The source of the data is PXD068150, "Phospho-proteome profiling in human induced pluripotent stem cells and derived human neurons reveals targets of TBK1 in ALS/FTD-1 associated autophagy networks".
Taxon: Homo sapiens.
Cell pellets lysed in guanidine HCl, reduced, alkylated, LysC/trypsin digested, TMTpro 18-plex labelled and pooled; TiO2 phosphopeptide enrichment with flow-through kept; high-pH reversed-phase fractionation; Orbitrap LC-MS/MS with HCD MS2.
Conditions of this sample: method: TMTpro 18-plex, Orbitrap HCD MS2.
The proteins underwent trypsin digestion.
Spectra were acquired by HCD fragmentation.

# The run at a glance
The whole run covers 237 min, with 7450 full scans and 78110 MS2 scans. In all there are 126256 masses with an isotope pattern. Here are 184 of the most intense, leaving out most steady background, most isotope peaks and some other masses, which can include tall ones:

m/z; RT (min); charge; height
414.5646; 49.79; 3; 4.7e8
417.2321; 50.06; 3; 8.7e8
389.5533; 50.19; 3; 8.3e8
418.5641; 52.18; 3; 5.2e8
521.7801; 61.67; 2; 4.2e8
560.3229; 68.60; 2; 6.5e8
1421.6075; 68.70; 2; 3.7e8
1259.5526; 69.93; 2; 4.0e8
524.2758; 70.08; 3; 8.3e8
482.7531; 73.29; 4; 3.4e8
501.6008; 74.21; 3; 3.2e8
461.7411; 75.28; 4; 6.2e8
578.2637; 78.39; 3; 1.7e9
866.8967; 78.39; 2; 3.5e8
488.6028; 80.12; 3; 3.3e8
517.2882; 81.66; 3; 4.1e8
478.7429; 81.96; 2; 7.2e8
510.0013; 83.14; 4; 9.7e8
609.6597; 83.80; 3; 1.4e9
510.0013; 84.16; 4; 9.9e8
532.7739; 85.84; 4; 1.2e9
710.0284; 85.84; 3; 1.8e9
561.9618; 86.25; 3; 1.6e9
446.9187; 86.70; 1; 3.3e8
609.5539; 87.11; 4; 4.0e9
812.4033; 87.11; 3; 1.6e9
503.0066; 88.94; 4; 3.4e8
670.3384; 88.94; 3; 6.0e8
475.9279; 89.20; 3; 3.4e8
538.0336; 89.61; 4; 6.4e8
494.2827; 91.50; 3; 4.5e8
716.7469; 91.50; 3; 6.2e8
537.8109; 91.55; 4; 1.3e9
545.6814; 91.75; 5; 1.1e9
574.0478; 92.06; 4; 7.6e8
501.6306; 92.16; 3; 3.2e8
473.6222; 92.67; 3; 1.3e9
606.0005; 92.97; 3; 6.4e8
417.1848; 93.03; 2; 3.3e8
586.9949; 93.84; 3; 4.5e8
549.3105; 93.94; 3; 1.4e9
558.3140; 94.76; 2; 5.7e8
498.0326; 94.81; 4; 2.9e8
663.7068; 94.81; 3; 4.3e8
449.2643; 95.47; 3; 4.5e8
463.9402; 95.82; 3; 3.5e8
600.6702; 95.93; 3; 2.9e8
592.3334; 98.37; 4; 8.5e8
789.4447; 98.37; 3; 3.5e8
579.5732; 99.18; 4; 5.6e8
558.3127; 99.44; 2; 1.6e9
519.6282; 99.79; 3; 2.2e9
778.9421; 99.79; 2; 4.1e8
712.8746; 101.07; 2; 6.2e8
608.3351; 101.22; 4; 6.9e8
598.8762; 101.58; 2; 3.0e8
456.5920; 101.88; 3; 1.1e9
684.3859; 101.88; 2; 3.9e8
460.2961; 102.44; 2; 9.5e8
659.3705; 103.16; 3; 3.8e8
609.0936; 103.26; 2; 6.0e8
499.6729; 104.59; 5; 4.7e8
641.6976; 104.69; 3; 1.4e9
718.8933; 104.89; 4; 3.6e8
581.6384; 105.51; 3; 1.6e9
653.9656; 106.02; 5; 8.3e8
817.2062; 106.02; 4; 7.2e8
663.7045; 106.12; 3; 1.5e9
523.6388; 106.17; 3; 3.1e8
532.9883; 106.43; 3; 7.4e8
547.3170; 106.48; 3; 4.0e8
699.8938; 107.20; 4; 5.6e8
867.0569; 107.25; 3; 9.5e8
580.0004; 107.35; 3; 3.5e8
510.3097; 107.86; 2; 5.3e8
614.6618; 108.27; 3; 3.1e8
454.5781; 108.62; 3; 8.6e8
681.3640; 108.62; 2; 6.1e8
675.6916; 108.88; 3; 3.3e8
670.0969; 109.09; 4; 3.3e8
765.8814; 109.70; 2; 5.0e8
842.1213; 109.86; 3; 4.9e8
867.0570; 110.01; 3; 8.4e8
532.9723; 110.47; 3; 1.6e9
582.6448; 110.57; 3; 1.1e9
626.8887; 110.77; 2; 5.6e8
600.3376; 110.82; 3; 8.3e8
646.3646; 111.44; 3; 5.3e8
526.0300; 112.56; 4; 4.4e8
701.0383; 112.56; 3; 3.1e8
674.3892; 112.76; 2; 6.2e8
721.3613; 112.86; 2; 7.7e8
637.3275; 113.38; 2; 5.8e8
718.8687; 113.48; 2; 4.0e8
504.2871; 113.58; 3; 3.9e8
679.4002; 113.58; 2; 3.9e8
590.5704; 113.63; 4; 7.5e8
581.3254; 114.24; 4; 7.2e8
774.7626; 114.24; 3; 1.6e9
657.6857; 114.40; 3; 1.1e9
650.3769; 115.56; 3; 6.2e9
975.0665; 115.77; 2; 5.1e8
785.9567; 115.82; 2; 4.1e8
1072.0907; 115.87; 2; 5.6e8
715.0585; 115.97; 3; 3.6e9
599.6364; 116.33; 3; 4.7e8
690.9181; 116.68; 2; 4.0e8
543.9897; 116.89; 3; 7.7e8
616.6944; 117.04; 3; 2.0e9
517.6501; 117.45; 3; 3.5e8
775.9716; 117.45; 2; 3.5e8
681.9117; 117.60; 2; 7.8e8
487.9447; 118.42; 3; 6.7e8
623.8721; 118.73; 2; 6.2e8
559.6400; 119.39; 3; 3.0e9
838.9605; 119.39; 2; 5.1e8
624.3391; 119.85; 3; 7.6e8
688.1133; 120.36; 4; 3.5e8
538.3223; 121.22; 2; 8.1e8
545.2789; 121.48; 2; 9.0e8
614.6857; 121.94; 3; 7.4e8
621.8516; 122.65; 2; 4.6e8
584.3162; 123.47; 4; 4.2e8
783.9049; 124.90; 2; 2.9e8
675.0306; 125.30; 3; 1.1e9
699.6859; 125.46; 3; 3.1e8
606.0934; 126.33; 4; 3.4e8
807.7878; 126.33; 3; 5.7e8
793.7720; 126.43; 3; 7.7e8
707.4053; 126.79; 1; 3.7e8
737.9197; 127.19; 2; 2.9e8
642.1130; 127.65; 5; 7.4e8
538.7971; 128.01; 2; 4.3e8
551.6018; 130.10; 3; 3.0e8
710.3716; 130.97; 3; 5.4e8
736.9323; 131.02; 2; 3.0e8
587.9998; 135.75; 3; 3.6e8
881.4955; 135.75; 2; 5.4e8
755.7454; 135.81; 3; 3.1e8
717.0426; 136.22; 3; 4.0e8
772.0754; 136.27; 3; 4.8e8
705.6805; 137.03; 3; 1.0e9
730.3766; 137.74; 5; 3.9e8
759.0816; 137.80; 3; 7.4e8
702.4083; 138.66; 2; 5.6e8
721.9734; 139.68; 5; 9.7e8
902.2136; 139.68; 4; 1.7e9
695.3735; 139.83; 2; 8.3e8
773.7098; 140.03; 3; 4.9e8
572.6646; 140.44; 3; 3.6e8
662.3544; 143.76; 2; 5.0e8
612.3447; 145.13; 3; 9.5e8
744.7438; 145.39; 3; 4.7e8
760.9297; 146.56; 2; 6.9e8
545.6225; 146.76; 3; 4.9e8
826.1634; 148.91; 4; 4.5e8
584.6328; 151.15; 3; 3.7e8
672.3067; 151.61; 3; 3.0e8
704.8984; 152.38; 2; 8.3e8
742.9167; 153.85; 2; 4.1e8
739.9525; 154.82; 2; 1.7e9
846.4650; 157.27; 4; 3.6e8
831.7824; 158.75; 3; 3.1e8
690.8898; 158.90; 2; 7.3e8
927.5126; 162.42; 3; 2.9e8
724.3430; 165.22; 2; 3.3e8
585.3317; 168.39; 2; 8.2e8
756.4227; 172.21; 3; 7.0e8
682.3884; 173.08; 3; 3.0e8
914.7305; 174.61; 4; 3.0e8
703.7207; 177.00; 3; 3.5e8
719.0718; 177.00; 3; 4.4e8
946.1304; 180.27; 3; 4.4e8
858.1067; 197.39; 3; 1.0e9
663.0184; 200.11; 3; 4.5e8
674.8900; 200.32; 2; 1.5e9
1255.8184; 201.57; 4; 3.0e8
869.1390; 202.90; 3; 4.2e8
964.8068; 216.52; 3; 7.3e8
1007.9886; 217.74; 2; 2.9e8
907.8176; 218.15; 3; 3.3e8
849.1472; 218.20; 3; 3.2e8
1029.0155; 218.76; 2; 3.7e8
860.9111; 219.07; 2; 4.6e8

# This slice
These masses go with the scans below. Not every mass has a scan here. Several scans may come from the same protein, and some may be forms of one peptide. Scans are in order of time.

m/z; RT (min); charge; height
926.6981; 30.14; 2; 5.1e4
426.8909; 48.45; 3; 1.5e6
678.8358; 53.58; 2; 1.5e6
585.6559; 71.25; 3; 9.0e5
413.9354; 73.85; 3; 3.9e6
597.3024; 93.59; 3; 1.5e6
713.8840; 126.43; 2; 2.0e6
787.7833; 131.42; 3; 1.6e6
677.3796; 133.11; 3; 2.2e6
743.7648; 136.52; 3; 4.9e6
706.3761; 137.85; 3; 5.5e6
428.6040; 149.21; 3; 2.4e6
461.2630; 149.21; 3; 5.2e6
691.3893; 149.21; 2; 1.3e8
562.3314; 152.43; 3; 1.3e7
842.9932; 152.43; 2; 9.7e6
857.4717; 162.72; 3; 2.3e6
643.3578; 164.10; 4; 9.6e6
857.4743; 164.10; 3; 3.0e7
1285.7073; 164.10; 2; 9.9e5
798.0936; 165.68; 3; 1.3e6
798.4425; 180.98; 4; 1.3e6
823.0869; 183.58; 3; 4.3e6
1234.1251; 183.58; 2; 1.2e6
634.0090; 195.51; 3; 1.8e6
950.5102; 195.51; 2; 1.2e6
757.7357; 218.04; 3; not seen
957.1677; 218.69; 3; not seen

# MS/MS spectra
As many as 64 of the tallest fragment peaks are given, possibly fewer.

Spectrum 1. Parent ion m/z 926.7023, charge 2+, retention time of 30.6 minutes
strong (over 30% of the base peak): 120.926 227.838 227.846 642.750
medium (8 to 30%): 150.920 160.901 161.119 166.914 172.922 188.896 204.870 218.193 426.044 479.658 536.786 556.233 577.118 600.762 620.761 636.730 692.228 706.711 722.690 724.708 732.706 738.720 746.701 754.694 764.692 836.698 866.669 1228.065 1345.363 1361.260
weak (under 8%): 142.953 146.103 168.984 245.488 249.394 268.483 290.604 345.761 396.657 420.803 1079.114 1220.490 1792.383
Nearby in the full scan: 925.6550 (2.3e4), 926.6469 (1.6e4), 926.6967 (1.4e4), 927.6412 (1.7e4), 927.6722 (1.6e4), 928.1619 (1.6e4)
Candidate sequences: no peptide assigned

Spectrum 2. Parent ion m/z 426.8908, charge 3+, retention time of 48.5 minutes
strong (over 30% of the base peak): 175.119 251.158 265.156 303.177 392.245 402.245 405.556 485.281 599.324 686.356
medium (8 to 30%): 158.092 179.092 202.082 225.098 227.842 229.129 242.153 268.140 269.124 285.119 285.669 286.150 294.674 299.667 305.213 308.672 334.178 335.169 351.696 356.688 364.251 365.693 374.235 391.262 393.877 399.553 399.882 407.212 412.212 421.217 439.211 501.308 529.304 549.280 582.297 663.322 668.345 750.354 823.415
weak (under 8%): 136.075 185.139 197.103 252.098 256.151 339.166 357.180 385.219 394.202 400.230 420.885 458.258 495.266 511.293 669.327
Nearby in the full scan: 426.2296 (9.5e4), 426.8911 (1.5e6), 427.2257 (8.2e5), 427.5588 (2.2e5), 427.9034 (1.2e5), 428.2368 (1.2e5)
Candidate sequences:
- [TMTpro]-SHSNM[Oxidation]VQR	high
From: Inositol 1,4,5-trisphosphate-gated calcium channel ITPR2 (ITPR2, Q14571)
Ions assigned: {"392.245": "b1+", "686.356": "y6-CH4SO+", "175.119": "y1+", "599.324": "y5-CH4SO+", "265.156": "b2++", "485.281": "y4-CH4SO+", "405.556": "p-CH4SO+++", "402.245": "y3+", "303.177": "y2+", "308.672": "b3++", "529.304": "b2+", "286.150": "y2-NH3+", "365.693": "b4++", "750.354": "y6+", "364.251": "a1+", "158.092": "y1-NH3+", "305.213": "intact tag", "501.308": "a2+", "225.098": "internal-HS", "439.211": "b5++", "356.688": "b4-H2O++", "663.322": "y5+", "823.415": "y7-CH4SO+", "549.280": "y4+", "299.667": "b3-H2O++", "421.217": "p-NH3+++", "202.082": "internal-SN", "385.219": "y3-NH3+", "197.103": "internal-HS-CO", "420.885": "p-H2O+++", "256.151": "b2-H2O++", "357.180": "b4-NH3++", "511.293": "b2-H2O+"}

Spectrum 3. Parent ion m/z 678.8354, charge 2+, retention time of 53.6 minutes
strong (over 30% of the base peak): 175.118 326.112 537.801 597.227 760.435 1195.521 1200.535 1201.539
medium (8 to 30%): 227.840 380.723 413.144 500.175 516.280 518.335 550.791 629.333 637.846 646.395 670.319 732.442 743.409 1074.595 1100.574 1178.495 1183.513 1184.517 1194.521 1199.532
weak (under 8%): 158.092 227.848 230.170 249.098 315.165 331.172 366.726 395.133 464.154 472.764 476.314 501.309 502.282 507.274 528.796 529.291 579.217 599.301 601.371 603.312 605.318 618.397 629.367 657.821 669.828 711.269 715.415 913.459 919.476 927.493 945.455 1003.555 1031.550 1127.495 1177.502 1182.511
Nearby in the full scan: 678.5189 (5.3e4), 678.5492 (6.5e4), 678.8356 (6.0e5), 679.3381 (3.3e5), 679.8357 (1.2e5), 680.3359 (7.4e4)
Candidate sequences:
- [TMTpro]-GRQNPSSC[Trioxidation]R	fairly high
From: Centrosome-associated protein ALMS1 (ALMS1, Q8TCU4)
Ions assigned: {"175.118": "y1+", "597.227": "y5+", "760.435": "b4+", "326.112": "y2+", "380.723": "b4++", "743.409": "b4-NH3+", "670.319": "p-NH3++", "413.144": "y3+", "500.175": "y4+", "732.442": "a4+", "516.280": "b7++", "518.335": "b2+", "646.395": "b3+", "629.367": "b3-NH3+", "472.764": "b6++", "158.092": "y1-NH3+", "711.269": "y6+", "501.309": "b2-NH3+", "927.493": "b6-NH3+", "669.828": "p-H2O++", "1031.550": "b7+", "579.217": "y5-H2O+", "395.133": "y3-H2O+", "618.397": "a3+", "1003.555": "a7+", "507.274": "b7-H2O++"}

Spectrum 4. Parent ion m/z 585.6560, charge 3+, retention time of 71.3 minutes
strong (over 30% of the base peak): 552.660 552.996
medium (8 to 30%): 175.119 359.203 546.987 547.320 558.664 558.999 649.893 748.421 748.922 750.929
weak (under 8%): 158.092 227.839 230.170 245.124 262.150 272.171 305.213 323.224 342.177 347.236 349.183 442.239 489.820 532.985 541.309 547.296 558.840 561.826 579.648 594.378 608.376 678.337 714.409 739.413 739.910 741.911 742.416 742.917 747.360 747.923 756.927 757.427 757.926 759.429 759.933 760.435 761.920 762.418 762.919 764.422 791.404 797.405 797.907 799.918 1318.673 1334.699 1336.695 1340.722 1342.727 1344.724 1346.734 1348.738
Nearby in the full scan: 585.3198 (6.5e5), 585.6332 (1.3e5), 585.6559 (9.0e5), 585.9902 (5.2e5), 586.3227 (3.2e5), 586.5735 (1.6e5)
Candidate sequences:
- [TMTpro]-K[TMTpro]QNHVT[Phospho]PSR	high
From: Intermembrane lipid transfer protein VPS13D (VPS13D, Q5THJ4)
Ions assigned: {"552.996": "p-H3PO4+++", "359.203": "y3+", "175.119": "y1+", "649.893": "b6-H3PO4++", "558.840": "b4++", "579.648": "p-H2O+++", "442.239": "y4-H3PO4+", "305.213": "intact tag", "158.092": "y1-NH3+", "608.376": "b5++", "541.309": "y5-H3PO4+", "245.124": "y2-NH3+", "262.150": "y2+", "342.177": "y3-NH3+"}

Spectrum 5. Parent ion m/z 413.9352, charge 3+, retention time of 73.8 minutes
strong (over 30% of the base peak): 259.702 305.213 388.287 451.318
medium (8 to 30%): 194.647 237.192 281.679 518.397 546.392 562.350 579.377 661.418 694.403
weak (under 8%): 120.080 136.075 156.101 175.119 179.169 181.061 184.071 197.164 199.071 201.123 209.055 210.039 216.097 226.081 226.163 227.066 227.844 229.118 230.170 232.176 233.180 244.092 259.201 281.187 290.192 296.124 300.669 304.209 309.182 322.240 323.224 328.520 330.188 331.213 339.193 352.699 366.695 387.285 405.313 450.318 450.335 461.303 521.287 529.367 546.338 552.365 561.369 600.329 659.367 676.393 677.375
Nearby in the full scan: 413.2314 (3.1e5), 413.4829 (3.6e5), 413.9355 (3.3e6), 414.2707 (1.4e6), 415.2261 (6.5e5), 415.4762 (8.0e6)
Candidate sequences:
- [TMTpro]-AALTGAK[TMTpro]	low
From: Rho GTPase-activating protein 39 (ARHGAP39, Q9C0H5), if the peptide is right
Ions assigned: {"305.213": "intact tag", "451.318": "y1+", "562.350": "y3-NH3+", "579.377": "y3+", "661.418": "b4+", "281.679": "y3-NH3++", "226.163": "y1++", "561.369": "y3-H2O+", "290.192": "y3++"}

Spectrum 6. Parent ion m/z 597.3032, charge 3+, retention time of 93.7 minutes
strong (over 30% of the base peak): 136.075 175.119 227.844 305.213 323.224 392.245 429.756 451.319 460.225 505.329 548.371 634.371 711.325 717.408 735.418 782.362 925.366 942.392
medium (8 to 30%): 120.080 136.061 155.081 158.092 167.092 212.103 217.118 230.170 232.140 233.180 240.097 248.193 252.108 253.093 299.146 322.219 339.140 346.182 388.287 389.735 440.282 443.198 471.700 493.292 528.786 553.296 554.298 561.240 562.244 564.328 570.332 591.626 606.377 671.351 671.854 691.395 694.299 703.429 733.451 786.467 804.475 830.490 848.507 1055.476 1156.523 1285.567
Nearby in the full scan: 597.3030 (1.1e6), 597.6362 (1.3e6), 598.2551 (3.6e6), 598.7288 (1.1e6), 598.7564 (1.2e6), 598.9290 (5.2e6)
Candidate sequences:
- [TMTpro]-SLETIC[Carbamidomethyl]ANHNNGR	high
From: DDB1- and CUL4-associated factor 5 (DCAF5, Q96JK2)
Ions assigned: {"942.392": "y8+", "634.371": "b3+", "735.418": "b4+", "782.362": "y7+", "392.245": "b1+", "305.213": "intact tag", "711.325": "y6+", "505.329": "b2+", "717.408": "b4-H2O+", "460.225": "y4+", "175.119": "y1+", "925.366": "y8-NH3+", "848.507": "b5+", "471.700": "y8++", "1055.476": "y9+", "1156.523": "y10+", "252.108": "internal-NH", "346.182": "y3+", "694.299": "y6-NH3+", "158.092": "y1-NH3+", "443.198": "y4-NH3+", "830.490": "b5-H2O+", "1285.567": "y11+", "591.626": "p-NH3+++", "232.140": "y2+", "606.377": "a3+", "299.146": "y5++"}

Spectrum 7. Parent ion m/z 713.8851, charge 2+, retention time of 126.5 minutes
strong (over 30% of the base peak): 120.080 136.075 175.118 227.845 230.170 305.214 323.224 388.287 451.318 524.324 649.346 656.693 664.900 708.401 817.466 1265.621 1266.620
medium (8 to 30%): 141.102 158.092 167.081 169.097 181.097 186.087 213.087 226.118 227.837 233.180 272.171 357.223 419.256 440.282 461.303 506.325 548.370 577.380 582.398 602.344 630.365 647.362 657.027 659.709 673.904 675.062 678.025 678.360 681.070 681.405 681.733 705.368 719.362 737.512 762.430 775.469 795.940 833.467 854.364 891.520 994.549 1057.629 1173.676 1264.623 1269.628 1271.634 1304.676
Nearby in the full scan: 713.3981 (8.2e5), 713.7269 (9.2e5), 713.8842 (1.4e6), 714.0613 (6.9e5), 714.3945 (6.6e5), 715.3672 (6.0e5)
Candidate sequences:
- [TMTpro]-NQGDFSLSVR	fairly high
From: Tyrosine-protein phosphatase non-receptor type 6 (PTPN6, P29350)
Ions assigned: {"305.214": "intact tag", "175.118": "y1+", "708.401": "y6+", "120.080": "immonium F", "272.171": "y5-H2O++", "719.362": "b4+", "158.092": "y1-NH3+", "419.256": "b1+", "705.368": "p-NH3++"}

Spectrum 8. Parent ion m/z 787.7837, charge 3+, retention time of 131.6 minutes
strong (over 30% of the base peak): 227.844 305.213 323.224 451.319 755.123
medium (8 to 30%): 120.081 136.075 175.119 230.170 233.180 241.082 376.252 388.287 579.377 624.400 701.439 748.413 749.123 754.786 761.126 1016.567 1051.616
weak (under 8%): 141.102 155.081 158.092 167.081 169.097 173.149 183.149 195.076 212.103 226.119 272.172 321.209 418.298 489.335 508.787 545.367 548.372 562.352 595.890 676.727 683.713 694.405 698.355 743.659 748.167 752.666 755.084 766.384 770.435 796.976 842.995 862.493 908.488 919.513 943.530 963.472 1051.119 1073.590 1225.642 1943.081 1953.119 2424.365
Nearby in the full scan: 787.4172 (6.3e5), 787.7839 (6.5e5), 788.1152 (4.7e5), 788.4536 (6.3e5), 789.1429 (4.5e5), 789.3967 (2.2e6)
Candidate sequences:
- [TMTpro]-ALK[TMTpro]VS[Phospho]TGPGPADQK[TMTpro]	fairly high
- [TMTpro]-ALK[TMTpro]VST[Phospho]GPGPADQK[TMTpro]	very low
These differ only in where the modification sits.
From: Centrosome-associated protein ALMS1 (ALMS1, Q8TCU4)
Ions assigned (top candidate): {"755.123": "p-H3PO4+++", "305.213": "intact tag", "451.319": "y1+", "579.377": "y2+", "748.413": "y4-NH3+", "376.252": "b1+", "1016.567": "y7+", "624.400": "b7-H3PO4++", "701.439": "b9-H3PO4++", "489.335": "b2+", "694.405": "y3+", "508.787": "y7++", "842.995": "b12-H3PO4++", "1073.590": "y8+", "562.352": "y2-NH3+", "919.513": "y6+", "862.493": "y5+", "226.119": "internal-GPA", "595.890": "b6-H3PO4++", "212.103": "internal-GPG", "545.367": "b5-H3PO4++"}

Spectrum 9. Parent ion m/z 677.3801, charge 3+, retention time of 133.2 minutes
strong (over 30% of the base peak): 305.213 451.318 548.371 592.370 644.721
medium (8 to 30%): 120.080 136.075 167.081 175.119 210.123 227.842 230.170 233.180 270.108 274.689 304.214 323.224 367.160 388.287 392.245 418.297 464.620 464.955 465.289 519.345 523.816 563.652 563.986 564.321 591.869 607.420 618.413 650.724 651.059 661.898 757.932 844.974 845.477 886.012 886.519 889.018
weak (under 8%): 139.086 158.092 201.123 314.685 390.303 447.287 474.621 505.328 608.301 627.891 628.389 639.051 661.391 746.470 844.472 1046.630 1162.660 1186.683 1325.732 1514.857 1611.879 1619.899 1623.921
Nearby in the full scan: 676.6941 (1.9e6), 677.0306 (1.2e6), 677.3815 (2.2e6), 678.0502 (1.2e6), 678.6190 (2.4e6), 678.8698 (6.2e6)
Candidate sequences:
- [TMTpro]-ITVQAS[Phospho]PNLDK[TMTpro]R	high
From: Mitogen-activated protein kinase kinase kinase 21 (MAP3K21, Q5TCX8)
Ions assigned: {"644.721": "p-H3PO4+++", "305.213": "intact tag", "523.816": "y6++", "175.119": "y1+", "418.297": "b1+", "304.214": "y2++", "519.345": "b2+", "607.420": "y2+", "757.932": "y11-H3PO4++", "618.413": "b3+", "746.470": "b4+", "390.303": "a1+", "1186.683": "y8-H3PO4+", "1514.857": "y11-H3PO4+", "158.092": "y1-NH3+", "1325.732": "b10-H3PO4+", "1046.630": "y6+"}

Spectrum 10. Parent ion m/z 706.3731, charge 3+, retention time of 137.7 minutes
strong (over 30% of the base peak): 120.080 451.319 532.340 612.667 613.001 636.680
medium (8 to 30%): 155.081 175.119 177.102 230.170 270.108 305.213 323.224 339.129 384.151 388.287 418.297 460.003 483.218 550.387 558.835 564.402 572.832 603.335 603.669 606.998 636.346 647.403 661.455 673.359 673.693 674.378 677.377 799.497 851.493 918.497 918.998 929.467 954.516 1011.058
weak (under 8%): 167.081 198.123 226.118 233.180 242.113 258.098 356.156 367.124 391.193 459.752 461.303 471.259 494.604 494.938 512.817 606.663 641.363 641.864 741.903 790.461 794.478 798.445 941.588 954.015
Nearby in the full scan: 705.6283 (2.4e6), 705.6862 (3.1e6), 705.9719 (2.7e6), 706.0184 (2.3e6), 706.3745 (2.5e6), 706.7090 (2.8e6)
Candidate sequences:
- [TMTpro]-INPPSSGGTSSS[Phospho]PIK[TMTpro]	very low
- [TMTpro]-INPPS[Phospho]SGGTSSSPIK[TMTpro]	very low
- [TMTpro]-INPPSS[Phospho]GGTSSSPIK[TMTpro]	very low
- [TMTpro]-INPPSSGGTS[Phospho]SSPIK[TMTpro]	very low
These differ only in where the modification sits.
From: POU domain, class 2, transcription factor 1 (POU2F1, P14859), if the peptide is right
Ions assigned (top candidate): {"451.319": "y1+", "532.340": "b2+", "305.213": "intact tag", "661.455": "y3+", "418.297": "b1+", "564.402": "y2+"}

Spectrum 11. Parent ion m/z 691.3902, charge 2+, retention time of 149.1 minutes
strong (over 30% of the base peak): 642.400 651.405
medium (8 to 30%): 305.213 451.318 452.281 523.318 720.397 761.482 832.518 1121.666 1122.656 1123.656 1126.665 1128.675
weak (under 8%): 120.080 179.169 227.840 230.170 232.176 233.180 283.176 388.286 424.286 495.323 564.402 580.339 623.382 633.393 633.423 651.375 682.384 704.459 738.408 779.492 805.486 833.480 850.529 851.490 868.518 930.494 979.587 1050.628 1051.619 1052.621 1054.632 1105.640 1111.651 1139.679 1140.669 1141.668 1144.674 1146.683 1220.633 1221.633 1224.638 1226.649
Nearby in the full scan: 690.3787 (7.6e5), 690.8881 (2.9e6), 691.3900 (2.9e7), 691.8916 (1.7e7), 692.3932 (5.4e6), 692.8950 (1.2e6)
Candidate sequences:
- [TMTpro]-FAGAS[Phospho]IK[TMTpro]	high
From: Insulin-like growth factor 2 mRNA-binding protein 3 (IGF2BP3, O00425) (or a close relative)
Ions assigned: {"642.400": "p-H3PO4++", "452.281": "b1+", "451.318": "y1+", "832.518": "y6-H3PO4+", "720.397": "b5-H3PO4+", "305.213": "intact tag", "523.318": "b2+", "761.482": "y5-H3PO4+", "424.286": "a1+", "564.402": "y2+", "833.480": "b6-H3PO4+", "580.339": "b3+", "651.375": "b4+", "633.423": "y3-H3PO4+", "704.459": "y4-H3PO4+", "623.382": "a4+", "682.384": "p-H2O++", "120.080": "immonium F", "495.323": "a2+", "930.494": "y6+"}

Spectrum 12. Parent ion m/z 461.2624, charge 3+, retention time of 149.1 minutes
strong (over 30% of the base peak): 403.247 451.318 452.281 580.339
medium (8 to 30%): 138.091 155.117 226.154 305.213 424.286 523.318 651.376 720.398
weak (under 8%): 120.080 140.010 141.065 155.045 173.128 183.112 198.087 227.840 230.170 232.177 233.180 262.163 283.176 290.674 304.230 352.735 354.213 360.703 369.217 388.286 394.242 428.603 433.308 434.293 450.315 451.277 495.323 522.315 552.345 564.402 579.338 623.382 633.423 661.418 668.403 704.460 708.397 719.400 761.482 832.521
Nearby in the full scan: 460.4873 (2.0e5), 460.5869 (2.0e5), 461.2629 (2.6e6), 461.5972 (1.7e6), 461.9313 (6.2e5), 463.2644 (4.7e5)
Same neutral mass as scan 11, in a different charge state and at about the same time. Recurring here: that scan's b1+, b2+, b3+, b4+, y1+ and y2+.
Candidate sequences:
- [TMTpro]-FAGAS[Phospho]IK[TMTpro]	high
From: Insulin-like growth factor 2 mRNA-binding protein 3 (IGF2BP3, O00425) (or a close relative)
Ions assigned: {"451.318": "y1+", "580.339": "b3+", "452.281": "b1+", "523.318": "b2+", "720.398": "b5-H3PO4+", "305.213": "intact tag", "651.376": "b4+", "424.286": "a1+", "120.080": "immonium F", "623.382": "a4+", "564.402": "y2+", "495.323": "a2+", "761.482": "y5-H3PO4+", "633.423": "y3-H3PO4+", "704.460": "y4-H3PO4+", "552.345": "a3+", "352.735": "y4-H3PO4++", "428.603": "p-H3PO4+++", "832.521": "y6-H3PO4+", "434.293": "y1-NH3+", "433.308": "y1-H2O+"}

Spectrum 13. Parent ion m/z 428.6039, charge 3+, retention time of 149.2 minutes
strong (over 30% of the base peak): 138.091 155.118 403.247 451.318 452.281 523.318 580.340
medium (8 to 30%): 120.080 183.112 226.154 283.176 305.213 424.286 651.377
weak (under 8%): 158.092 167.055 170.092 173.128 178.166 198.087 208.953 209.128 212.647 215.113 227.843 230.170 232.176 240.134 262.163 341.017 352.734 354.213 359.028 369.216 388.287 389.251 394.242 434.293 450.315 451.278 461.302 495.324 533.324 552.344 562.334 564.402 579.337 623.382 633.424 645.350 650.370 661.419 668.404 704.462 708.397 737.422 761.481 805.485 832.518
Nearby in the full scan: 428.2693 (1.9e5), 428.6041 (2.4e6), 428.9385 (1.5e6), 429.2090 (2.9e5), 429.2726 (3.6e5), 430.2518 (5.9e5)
Against scan 12, the neutral mass is about 97.98 Da lighter. Recurring here: that scan's b1+, b2+, b3+, b4+, y1+ and y2+.
Candidate sequences:
- [TMTpro]-FAGAS[Dehydrated]IK[TMTpro]	fairly high
From: Insulin-like growth factor 2 mRNA-binding protein 3 (IGF2BP3, O00425) (or a close relative)
Ions assigned: {"451.318": "y1+", "580.340": "b3+", "452.281": "b1+", "523.318": "b2+", "155.118": "internal-S[Dehydrated]I-CO", "305.213": "intact tag", "424.286": "a1+", "651.377": "b4+", "183.112": "internal-S[Dehydrated]I", "120.080": "immonium F", "623.382": "a4+", "495.324": "a2+", "761.481": "y5+", "704.462": "y4+", "832.518": "y6+", "552.344": "a3+", "564.402": "y2+", "198.087": "internal-GAS[Dehydrated]", "352.734": "y4++", "633.424": "y3+", "434.293": "y1-NH3+", "562.334": "b3-H2O+"}

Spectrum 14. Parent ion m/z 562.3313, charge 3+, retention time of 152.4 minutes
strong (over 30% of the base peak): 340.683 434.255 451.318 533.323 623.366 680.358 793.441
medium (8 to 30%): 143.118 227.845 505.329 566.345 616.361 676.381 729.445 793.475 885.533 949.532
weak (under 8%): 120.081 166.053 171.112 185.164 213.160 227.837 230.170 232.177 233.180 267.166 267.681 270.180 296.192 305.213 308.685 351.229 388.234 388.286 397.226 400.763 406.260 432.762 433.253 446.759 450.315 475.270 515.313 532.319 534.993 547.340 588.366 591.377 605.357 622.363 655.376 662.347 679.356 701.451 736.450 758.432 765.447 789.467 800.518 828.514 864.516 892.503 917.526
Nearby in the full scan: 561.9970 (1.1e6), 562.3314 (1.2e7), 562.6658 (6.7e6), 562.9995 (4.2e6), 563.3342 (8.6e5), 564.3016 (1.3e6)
Candidate sequences:
- [TMTpro]-EVM[Oxidation]LVGIGDK[TMTpro]	high
From: ATP synthase F(1) complex subunit gamma, mitochondrial (ATP5F1C, P36542)
Ions assigned: {"680.358": "b3+", "623.366": "y3+", "533.323": "b2+", "434.255": "b1+", "793.441": "b4+", "451.318": "y1+", "949.532": "b6+", "616.361": "b3-CH4SO+", "793.475": "y5+", "143.118": "internal-GI-CO", "566.345": "y2+", "729.445": "b4-CH4SO+", "885.533": "b6-CH4SO+", "505.329": "a2+", "765.447": "a4+", "736.450": "y4+", "892.503": "b5+", "171.112": "internal-GI", "406.260": "a1+", "515.313": "b2-H2O+", "305.213": "intact tag", "828.514": "b5-CH4SO+", "185.164": "internal-LV-CO", "270.180": "internal-LVG", "864.516": "a5+", "213.160": "internal-LV", "605.357": "y3-H2O+", "388.234": "y5-H2O++", "662.347": "b3-H2O+"}

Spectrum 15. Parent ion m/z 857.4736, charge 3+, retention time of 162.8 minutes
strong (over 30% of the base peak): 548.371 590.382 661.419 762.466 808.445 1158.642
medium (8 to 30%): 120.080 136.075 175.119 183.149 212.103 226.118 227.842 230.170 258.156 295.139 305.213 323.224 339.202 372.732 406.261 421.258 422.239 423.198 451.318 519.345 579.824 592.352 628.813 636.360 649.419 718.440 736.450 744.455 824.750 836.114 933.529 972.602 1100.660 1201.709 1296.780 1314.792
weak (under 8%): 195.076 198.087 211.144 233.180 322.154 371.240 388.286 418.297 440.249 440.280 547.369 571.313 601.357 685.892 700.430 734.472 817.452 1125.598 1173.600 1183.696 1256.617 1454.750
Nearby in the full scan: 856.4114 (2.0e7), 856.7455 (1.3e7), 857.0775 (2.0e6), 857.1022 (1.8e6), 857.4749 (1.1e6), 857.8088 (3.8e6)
Candidate sequences:
- [TMTpro]-TIAATPIQTLPQS[Phospho]QSTPK[TMTpro]	medium
- [TMTpro]-TIAATPIQTLPQSQS[Phospho]TPK[TMTpro]	very low
These differ only in where the modification sits.
From: POU domain, class 2, transcription factor 1 (POU2F1, P14859)
Ions assigned (top candidate): {"548.371": "y2+", "762.466": "b5+", "661.419": "b4+", "590.382": "b3+", "1158.642": "y8-H3PO4+", "579.824": "y8-H3PO4++", "972.602": "b7+", "744.455": "b5-H2O+", "451.318": "y1+", "628.813": "y8++", "226.118": "internal-PQ", "519.345": "b2+", "183.149": "internal-PI-CO", "736.450": "y4+", "649.419": "y3+", "1314.792": "b10+", "305.213": "intact tag", "718.440": "y4-H2O+", "406.261": "b1+", "339.202": "internal-PIQ", "933.529": "y6-H3PO4+", "1201.709": "b9+", "1100.660": "b8+", "1296.780": "b10-H2O+", "636.360": "y9-H3PO4++", "1256.617": "y8+", "1183.696": "b9-H2O+", "734.472": "a5+", "211.144": "internal-PI", "440.249": "internal-TPIQ"}

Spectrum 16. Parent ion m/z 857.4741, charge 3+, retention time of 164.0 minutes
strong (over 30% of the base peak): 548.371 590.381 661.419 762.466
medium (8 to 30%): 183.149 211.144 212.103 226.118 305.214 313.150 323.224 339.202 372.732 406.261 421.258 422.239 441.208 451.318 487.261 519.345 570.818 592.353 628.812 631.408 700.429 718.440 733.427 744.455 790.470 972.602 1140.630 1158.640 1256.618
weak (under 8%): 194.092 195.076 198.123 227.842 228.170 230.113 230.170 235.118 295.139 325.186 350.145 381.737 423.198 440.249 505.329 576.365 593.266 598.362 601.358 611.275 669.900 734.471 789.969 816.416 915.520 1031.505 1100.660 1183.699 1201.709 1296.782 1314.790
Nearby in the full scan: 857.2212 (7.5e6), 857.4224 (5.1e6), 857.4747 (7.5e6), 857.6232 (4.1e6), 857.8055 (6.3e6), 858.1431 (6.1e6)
Candidate sequences:
- [TMTpro]-TIAATPIQTLPQSQST[Phospho]PK[TMTpro]	fairly high
From: POU domain, class 2, transcription factor 1 (POU2F1, P14859)
Ions assigned: {"762.466": "b5+", "548.371": "y2+", "661.419": "b4+", "590.381": "b3+", "744.455": "b5-H2O+", "972.602": "b7+", "183.149": "internal-PI-CO", "226.118": "internal-PQ", "519.345": "b2+", "212.103": "internal-QT-H2O", "339.202": "internal-PIQ", "1256.618": "y8+", "718.440": "y4-H3PO4+", "406.261": "b1+", "628.812": "y8++", "631.408": "y3-H3PO4+", "211.144": "internal-PI", "451.318": "y1+", "313.150": "internal-PQS", "441.208": "internal-PQSQ", "1158.640": "y8-H3PO4+", "305.214": "intact tag", "1314.790": "b10+", "734.471": "a5+", "440.249": "internal-TPIQ", "1183.699": "b9-H2O+", "1201.709": "b9+", "816.416": "y4+", "1100.660": "b8+", "198.123": "internal-PQ-CO", "1296.782": "b10-H2O+", "1031.505": "y6+", "295.139": "internal-PQS-H2O", "230.113": "internal-QT"}

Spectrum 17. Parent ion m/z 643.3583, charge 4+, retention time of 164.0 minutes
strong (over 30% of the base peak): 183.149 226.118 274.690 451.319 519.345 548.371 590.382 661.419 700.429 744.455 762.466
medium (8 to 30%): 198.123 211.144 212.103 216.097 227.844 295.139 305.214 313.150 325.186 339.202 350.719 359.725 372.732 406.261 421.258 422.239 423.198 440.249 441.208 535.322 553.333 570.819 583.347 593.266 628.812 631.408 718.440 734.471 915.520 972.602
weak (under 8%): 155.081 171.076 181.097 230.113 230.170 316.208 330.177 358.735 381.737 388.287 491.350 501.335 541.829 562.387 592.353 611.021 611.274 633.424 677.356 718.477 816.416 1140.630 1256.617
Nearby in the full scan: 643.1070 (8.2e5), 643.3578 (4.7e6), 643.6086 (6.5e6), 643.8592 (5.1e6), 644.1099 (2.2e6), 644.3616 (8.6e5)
The same neutral mass as scan 16, in a different charge state and at about the same time. Recurring here: scan 16's b4+, b5+, b7+, y1+, y2+, y4+, y8+ and y8++.
Candidate sequences:
- [TMTpro]-TIAATPIQTLPQSQST[Phospho]PK[TMTpro]	high
From: POU domain, class 2, transcription factor 1 (POU2F1, P14859)
Ions assigned: {"548.371": "y2+", "762.466": "b5+", "661.419": "b4+", "590.382": "b3+", "226.118": "internal-PQ", "519.345": "b2+", "744.455": "b5-H2O+", "183.149": "internal-PI-CO", "451.319": "y1+", "274.690": "y2++", "406.261": "b1+", "339.202": "internal-PIQ", "718.440": "y4-H3PO4+", "631.408": "y3-H3PO4+", "441.208": "internal-PQSQ", "212.103": "internal-QT-H2O", "313.150": "internal-PQS", "211.144": "internal-PI", "628.812": "y8++", "972.602": "b7+", "440.249": "internal-TPIQ", "198.123": "internal-PQ-CO", "359.725": "y4-H3PO4++", "305.214": "intact tag", "216.097": "internal-QS", "295.139": "internal-PQS-H2O", "734.471": "a5+", "553.333": "internal-PIQTL", "230.113": "internal-QT", "816.416": "y4+", "491.350": "a2+", "633.424": "a4+", "316.208": "y3-H3PO4++", "562.387": "a3+", "1256.617": "y8+", "501.335": "b2-H2O+"}

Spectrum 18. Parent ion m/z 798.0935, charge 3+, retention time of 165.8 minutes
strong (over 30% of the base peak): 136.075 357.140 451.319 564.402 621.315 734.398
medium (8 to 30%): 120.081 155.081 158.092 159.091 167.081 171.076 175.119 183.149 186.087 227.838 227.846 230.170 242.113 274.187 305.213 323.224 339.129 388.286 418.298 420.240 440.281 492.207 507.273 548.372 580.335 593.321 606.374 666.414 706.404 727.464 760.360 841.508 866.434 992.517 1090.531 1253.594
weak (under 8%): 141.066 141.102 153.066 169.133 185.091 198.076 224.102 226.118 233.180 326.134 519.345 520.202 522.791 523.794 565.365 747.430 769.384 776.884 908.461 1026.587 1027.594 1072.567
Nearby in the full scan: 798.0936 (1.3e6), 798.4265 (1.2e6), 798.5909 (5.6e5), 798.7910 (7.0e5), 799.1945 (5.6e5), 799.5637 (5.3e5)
Candidate sequences:
- [TMTpro]-DSNIPGSDYINANYIK[TMTpro]	high
From: Tyrosine-protein phosphatase non-receptor type 6 (PTPN6, P29350)
Ions assigned: {"734.398": "b4+", "451.319": "y1+", "621.315": "b3+", "136.075": "immonium Y", "564.402": "y2+", "357.140": "internal-PGSD", "706.404": "a4+", "305.213": "intact tag", "1090.531": "b8+", "155.081": "internal-PG", "841.508": "y4+", "727.464": "y3+", "158.092": "internal-NA-CO", "593.321": "a3+", "420.240": "b1+", "186.087": "internal-NA", "242.113": "internal-PGS", "507.273": "b2+", "1253.594": "b9+", "1027.594": "y6+ 13C", "520.202": "internal-PGSDY", "1026.587": "y6+", "224.102": "internal-PGS-H2O"}

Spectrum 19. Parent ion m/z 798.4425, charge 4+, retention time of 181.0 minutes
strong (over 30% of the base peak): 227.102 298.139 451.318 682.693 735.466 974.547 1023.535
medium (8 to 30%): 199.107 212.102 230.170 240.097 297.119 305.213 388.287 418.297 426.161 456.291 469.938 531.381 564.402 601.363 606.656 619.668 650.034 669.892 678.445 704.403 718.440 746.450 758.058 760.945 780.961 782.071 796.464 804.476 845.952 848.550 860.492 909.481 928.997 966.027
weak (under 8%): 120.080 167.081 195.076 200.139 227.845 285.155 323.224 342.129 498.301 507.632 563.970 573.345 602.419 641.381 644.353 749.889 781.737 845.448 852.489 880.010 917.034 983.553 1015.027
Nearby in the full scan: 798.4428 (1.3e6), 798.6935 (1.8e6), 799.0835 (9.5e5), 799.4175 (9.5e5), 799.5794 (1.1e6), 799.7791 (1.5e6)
Candidate sequences:
- [TMTpro]-LLASDLQRHS[Phospho]IAQLDPEALGNIK[TMTpro]	high
From: Borealin (CDCA8, Q53HL2)
Ions assigned: {"451.318": "y1+", "735.466": "y4+", "974.547": "b15-H3PO4++", "1023.535": "b15++", "298.139": "internal-PEA", "682.693": "b15+++", "227.102": "internal-PE", "564.402": "y2+", "704.403": "b10-H3PO4++", "760.945": "b11-H3PO4++", "678.445": "y3+", "804.476": "b5+", "606.656": "b13+++", "718.440": "y4-NH3+", "418.297": "b1+", "199.107": "internal-PE-CO", "860.492": "b13-H3PO4++", "531.381": "b2+", "909.481": "b13++", "848.550": "y5+", "305.213": "intact tag", "782.071": "b18+++ 13C", "758.058": "b17+++", "966.027": "b14++", "796.464": "b12-H3PO4++", "601.363": "b8++", "669.892": "b9++", "845.952": "b12++ 13C", "845.448": "b12++", "342.129": "internal-DPE", "602.419": "b3+", "644.353": "b14+++", "563.970": "b12+++", "781.737": "b18+++", "917.034": "b14-H3PO4++", "1015.027": "b15-NH3++", "285.155": "internal-LGN", "573.345": "y8++"}

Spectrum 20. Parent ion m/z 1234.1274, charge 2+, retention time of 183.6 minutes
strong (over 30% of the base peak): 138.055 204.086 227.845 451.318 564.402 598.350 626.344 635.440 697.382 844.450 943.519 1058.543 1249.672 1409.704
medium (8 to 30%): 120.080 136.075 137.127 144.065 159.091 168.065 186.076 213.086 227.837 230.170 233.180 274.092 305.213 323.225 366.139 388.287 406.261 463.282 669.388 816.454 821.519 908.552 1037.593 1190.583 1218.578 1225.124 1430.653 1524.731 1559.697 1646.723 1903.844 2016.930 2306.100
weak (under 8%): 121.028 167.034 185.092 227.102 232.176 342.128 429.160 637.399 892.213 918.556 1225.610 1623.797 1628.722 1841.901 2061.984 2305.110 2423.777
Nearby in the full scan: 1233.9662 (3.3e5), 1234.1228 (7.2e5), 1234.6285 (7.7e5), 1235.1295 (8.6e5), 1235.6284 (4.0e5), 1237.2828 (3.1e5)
Candidate sequences:
- [TMTpro]-TGYAFVDC[Carbamidomethyl]PDESWALK[TMTpro]	high
From: Insulin-like growth factor 2 mRNA-binding protein 3 (IGF2BP3, O00425)
Ions assigned: {"451.318": "y1+", "1058.543": "b7+", "697.382": "b4+", "626.344": "b3+", "635.440": "y3+", "844.450": "b5+", "1409.704": "y9+", "564.402": "y2+", "943.519": "b6+", "598.350": "a3+", "1249.672": "y8+", "406.261": "b1+", "305.213": "intact tag", "1524.731": "y10+", "1218.578": "b8+", "1037.593": "y6+", "1225.124": "p-H2O++", "463.282": "b2+", "821.519": "y4+", "1430.653": "b10+", "136.075": "immonium Y", "908.552": "y5+", "1646.723": "b12+", "1903.844": "b14+", "816.454": "a5+", "1559.697": "b11+", "159.091": "immonium W", "120.080": "immonium F", "2016.930": "b15+", "213.086": "internal-PD", "1190.583": "a8+", "669.388": "a4+", "2061.984": "y15+", "185.092": "internal-PD-CO", "429.160": "internal-PDES", "342.128": "internal-PDE", "1623.797": "y11+", "1225.610": "p-NH3++", "1628.722": "b12-H2O+", "1841.901": "y13+"}

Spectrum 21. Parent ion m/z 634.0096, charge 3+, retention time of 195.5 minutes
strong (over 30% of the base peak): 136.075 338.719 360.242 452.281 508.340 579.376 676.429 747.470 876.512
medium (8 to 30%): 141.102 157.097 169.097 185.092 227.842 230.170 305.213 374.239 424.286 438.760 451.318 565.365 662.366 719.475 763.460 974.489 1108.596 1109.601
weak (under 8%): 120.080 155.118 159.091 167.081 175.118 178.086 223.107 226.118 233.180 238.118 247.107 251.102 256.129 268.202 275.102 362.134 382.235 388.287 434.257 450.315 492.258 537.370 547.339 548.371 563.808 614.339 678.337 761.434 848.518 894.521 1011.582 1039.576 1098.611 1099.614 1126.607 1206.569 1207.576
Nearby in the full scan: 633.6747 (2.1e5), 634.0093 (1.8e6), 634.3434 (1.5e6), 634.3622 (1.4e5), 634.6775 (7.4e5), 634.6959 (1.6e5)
Candidate sequences:
- [TMTpro]-FLS[Phospho]LEYSPAGK[TMTpro]	high
From: Rho GTPase-activating protein 39 (ARHGAP39, Q9C0H5)
Ions assigned: {"136.075": "immonium Y", "508.340": "y2+", "579.376": "y3+", "676.429": "y4+", "876.512": "b5-H3PO4+", "338.719": "y4++", "452.281": "b1+", "747.470": "b4-H3PO4+", "141.102": "internal-PA-CO", "451.318": "y1+", "565.365": "b2+", "974.489": "b5+", "305.213": "intact tag", "169.097": "internal-PA", "157.097": "internal-SP-CO", "424.286": "a1+", "763.460": "y5+", "185.092": "internal-SP", "1126.607": "b7-H3PO4+", "1039.576": "b6-H3PO4+", "251.102": "internal-YS", "223.107": "internal-YS-CO", "120.080": "immonium F", "382.235": "y5++", "256.129": "internal-SPA", "226.118": "internal-PAG", "1207.576": "b7-H2O+ 13C", "1206.569": "b7-H2O+", "167.081": "internal-SP-H2O", "238.118": "internal-SPA-H2O", "537.370": "a2+"}

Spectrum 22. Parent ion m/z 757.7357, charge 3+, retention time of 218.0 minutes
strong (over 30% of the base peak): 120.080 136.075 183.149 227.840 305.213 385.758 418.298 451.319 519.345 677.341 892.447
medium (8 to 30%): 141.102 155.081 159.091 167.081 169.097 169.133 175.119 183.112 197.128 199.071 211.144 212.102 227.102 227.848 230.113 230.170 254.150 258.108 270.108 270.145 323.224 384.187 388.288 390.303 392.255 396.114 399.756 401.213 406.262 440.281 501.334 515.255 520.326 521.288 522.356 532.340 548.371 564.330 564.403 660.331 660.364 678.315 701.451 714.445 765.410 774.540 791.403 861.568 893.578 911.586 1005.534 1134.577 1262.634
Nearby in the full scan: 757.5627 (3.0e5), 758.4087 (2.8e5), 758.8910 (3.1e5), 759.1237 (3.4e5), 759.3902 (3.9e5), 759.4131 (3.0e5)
Candidate sequences:
- [TMTpro]-ITIS[Phospho]PLQELTLYNPER	high
From: Insulin-like growth factor 2 mRNA-binding protein 3 (IGF2BP3, O00425)
Ions assigned: {"136.075": "immonium Y", "418.298": "b1+", "305.213": "intact tag", "892.447": "y7+", "519.345": "b2+", "175.119": "y1+", "1005.534": "y8+", "1134.577": "y9+", "701.451": "b4-H3PO4+", "401.213": "y3+", "515.255": "y4+", "384.187": "y3-NH3+", "678.315": "y5+", "911.586": "b6-H3PO4+", "791.403": "y6+", "390.303": "a1+", "501.334": "b2-H2O+", "1262.634": "y10+"}

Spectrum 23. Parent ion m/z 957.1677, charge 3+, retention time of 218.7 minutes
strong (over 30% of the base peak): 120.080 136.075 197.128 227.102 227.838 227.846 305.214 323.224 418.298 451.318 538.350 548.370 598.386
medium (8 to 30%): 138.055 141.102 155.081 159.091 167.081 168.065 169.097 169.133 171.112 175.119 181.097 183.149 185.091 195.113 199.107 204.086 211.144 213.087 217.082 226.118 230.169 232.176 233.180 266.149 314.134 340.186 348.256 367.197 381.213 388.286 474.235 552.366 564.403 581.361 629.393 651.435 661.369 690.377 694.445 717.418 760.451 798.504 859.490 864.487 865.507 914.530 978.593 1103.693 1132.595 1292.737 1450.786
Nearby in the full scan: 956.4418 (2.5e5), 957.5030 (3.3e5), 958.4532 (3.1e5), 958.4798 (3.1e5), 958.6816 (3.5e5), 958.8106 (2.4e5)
Candidate sequences:
- [TMTpro]-LYIGNLSENAAPS[Phospho]DLESIFK[TMTpro]	fairly high
From: Insulin-like growth factor 2 mRNA-binding protein 3 (IGF2BP3, O00425)
Ions assigned: {"451.318": "y1+", "120.080": "immonium F", "305.214": "intact tag", "598.386": "y2+", "136.075": "immonium Y", "418.298": "b1+", "581.361": "b2+", "865.507": "b5+", "978.593": "b6+", "798.504": "y4+", "694.445": "b3+", "1450.786": "b11+", "661.369": "y9-H3PO4++"}

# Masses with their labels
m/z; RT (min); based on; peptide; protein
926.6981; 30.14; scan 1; no label; -
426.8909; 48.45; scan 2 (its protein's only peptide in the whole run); [TMTpro]-SHSNM[Oxidation]VQR; ITPR2 (rests on one peptide)
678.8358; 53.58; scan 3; [TMTpro]-GRQNPSSC[Trioxidation]R; ALMS1
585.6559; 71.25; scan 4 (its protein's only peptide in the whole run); [TMTpro]-K[TMTpro]QNHVT[Phospho]PSR; VPS13D (rests on one peptide)
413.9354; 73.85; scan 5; [TMTpro]-AALTGAK[TMTpro] (only a guess); ARHGAP39, if the peptide is right
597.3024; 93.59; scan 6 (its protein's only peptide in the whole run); [TMTpro]-SLETIC[Carbamidomethyl]ANHNNGR; DCAF5 (rests on one peptide)
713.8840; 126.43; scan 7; [TMTpro]-NQGDFSLSVR; PTPN6
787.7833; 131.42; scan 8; [TMTpro]-ALK[TMTpro]VS[Phospho]TGPGPADQK[TMTpro] (site uncertain); ALMS1
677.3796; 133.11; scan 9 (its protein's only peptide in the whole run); [TMTpro]-ITVQAS[Phospho]PNLDK[TMTpro]R; MAP3K21 (rests on one peptide)
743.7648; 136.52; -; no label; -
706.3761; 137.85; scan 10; [TMTpro]-INPPSSGGTSSS[Phospho]PIK[TMTpro] (only a guess); POU2F1, if the peptide is right
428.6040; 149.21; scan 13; [TMTpro]-FAGAS[Dehydrated]IK[TMTpro]; IGF2BP3 (or a close relative)
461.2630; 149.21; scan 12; [TMTpro]-FAGAS[Phospho]IK[TMTpro]; IGF2BP3 (or a close relative)
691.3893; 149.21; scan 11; [TMTpro]-FAGAS[Phospho]IK[TMTpro]; IGF2BP3 (or a close relative)
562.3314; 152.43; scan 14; [TMTpro]-EVM[Oxidation]LVGIGDK[TMTpro]; ATP5F1C
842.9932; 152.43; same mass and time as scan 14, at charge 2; [TMTpro]-EVM[Oxidation]LVGIGDK[TMTpro]; ATP5F1C
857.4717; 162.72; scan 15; [TMTpro]-TIAATPIQTLPQS[Phospho]QSTPK[TMTpro] (site uncertain); POU2F1
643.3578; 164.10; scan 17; [TMTpro]-TIAATPIQTLPQSQST[Phospho]PK[TMTpro]; POU2F1
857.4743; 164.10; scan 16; [TMTpro]-TIAATPIQTLPQSQST[Phospho]PK[TMTpro]; POU2F1
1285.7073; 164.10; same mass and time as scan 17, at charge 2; [TMTpro]-TIAATPIQTLPQSQST[Phospho]PK[TMTpro]; POU2F1
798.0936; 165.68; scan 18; [TMTpro]-DSNIPGSDYINANYIK[TMTpro]; PTPN6
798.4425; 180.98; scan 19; [TMTpro]-LLASDLQRHS[Phospho]IAQLDPEALGNIK[TMTpro]; CDCA8
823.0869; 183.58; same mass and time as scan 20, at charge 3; [TMTpro]-TGYAFVDC[Carbamidomethyl]PDESWALK[TMTpro]; IGF2BP3
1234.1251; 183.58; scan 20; [TMTpro]-TGYAFVDC[Carbamidomethyl]PDESWALK[TMTpro]; IGF2BP3
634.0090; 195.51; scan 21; [TMTpro]-FLS[Phospho]LEYSPAGK[TMTpro]; ARHGAP39
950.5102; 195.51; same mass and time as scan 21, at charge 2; [TMTpro]-FLS[Phospho]LEYSPAGK[TMTpro]; ARHGAP39
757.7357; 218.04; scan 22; [TMTpro]-ITIS[Phospho]PLQELTLYNPER; IGF2BP3
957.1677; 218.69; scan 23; [TMTpro]-LYIGNLSENAAPS[Phospho]DLESIFK[TMTpro]; IGF2BP3

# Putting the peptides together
- Scans 3 and 8: 2 peptides of Centrosome-associated protein ALMS1 (ALMS1, Q8TCU4). These scans cover residues 1026-1039 and 2615-2623 of its 4168 residues.
- Scans 7 and 18: 2 peptides of Tyrosine-protein phosphatase non-receptor type 6 (PTPN6, P29350). These scans cover residues 35-44 and 293-308 of its 595 residues.
- Scans 11, 12, 13, 20, 22 and 23: 4 peptides of Insulin-like growth factor 2 mRNA-binding protein 3 (IGF2BP3, O00425). These scans cover residues 4-23, 37-52, 310-325 and 434-440 of its 579 residues. 1 of the peptides could also come from a close relative.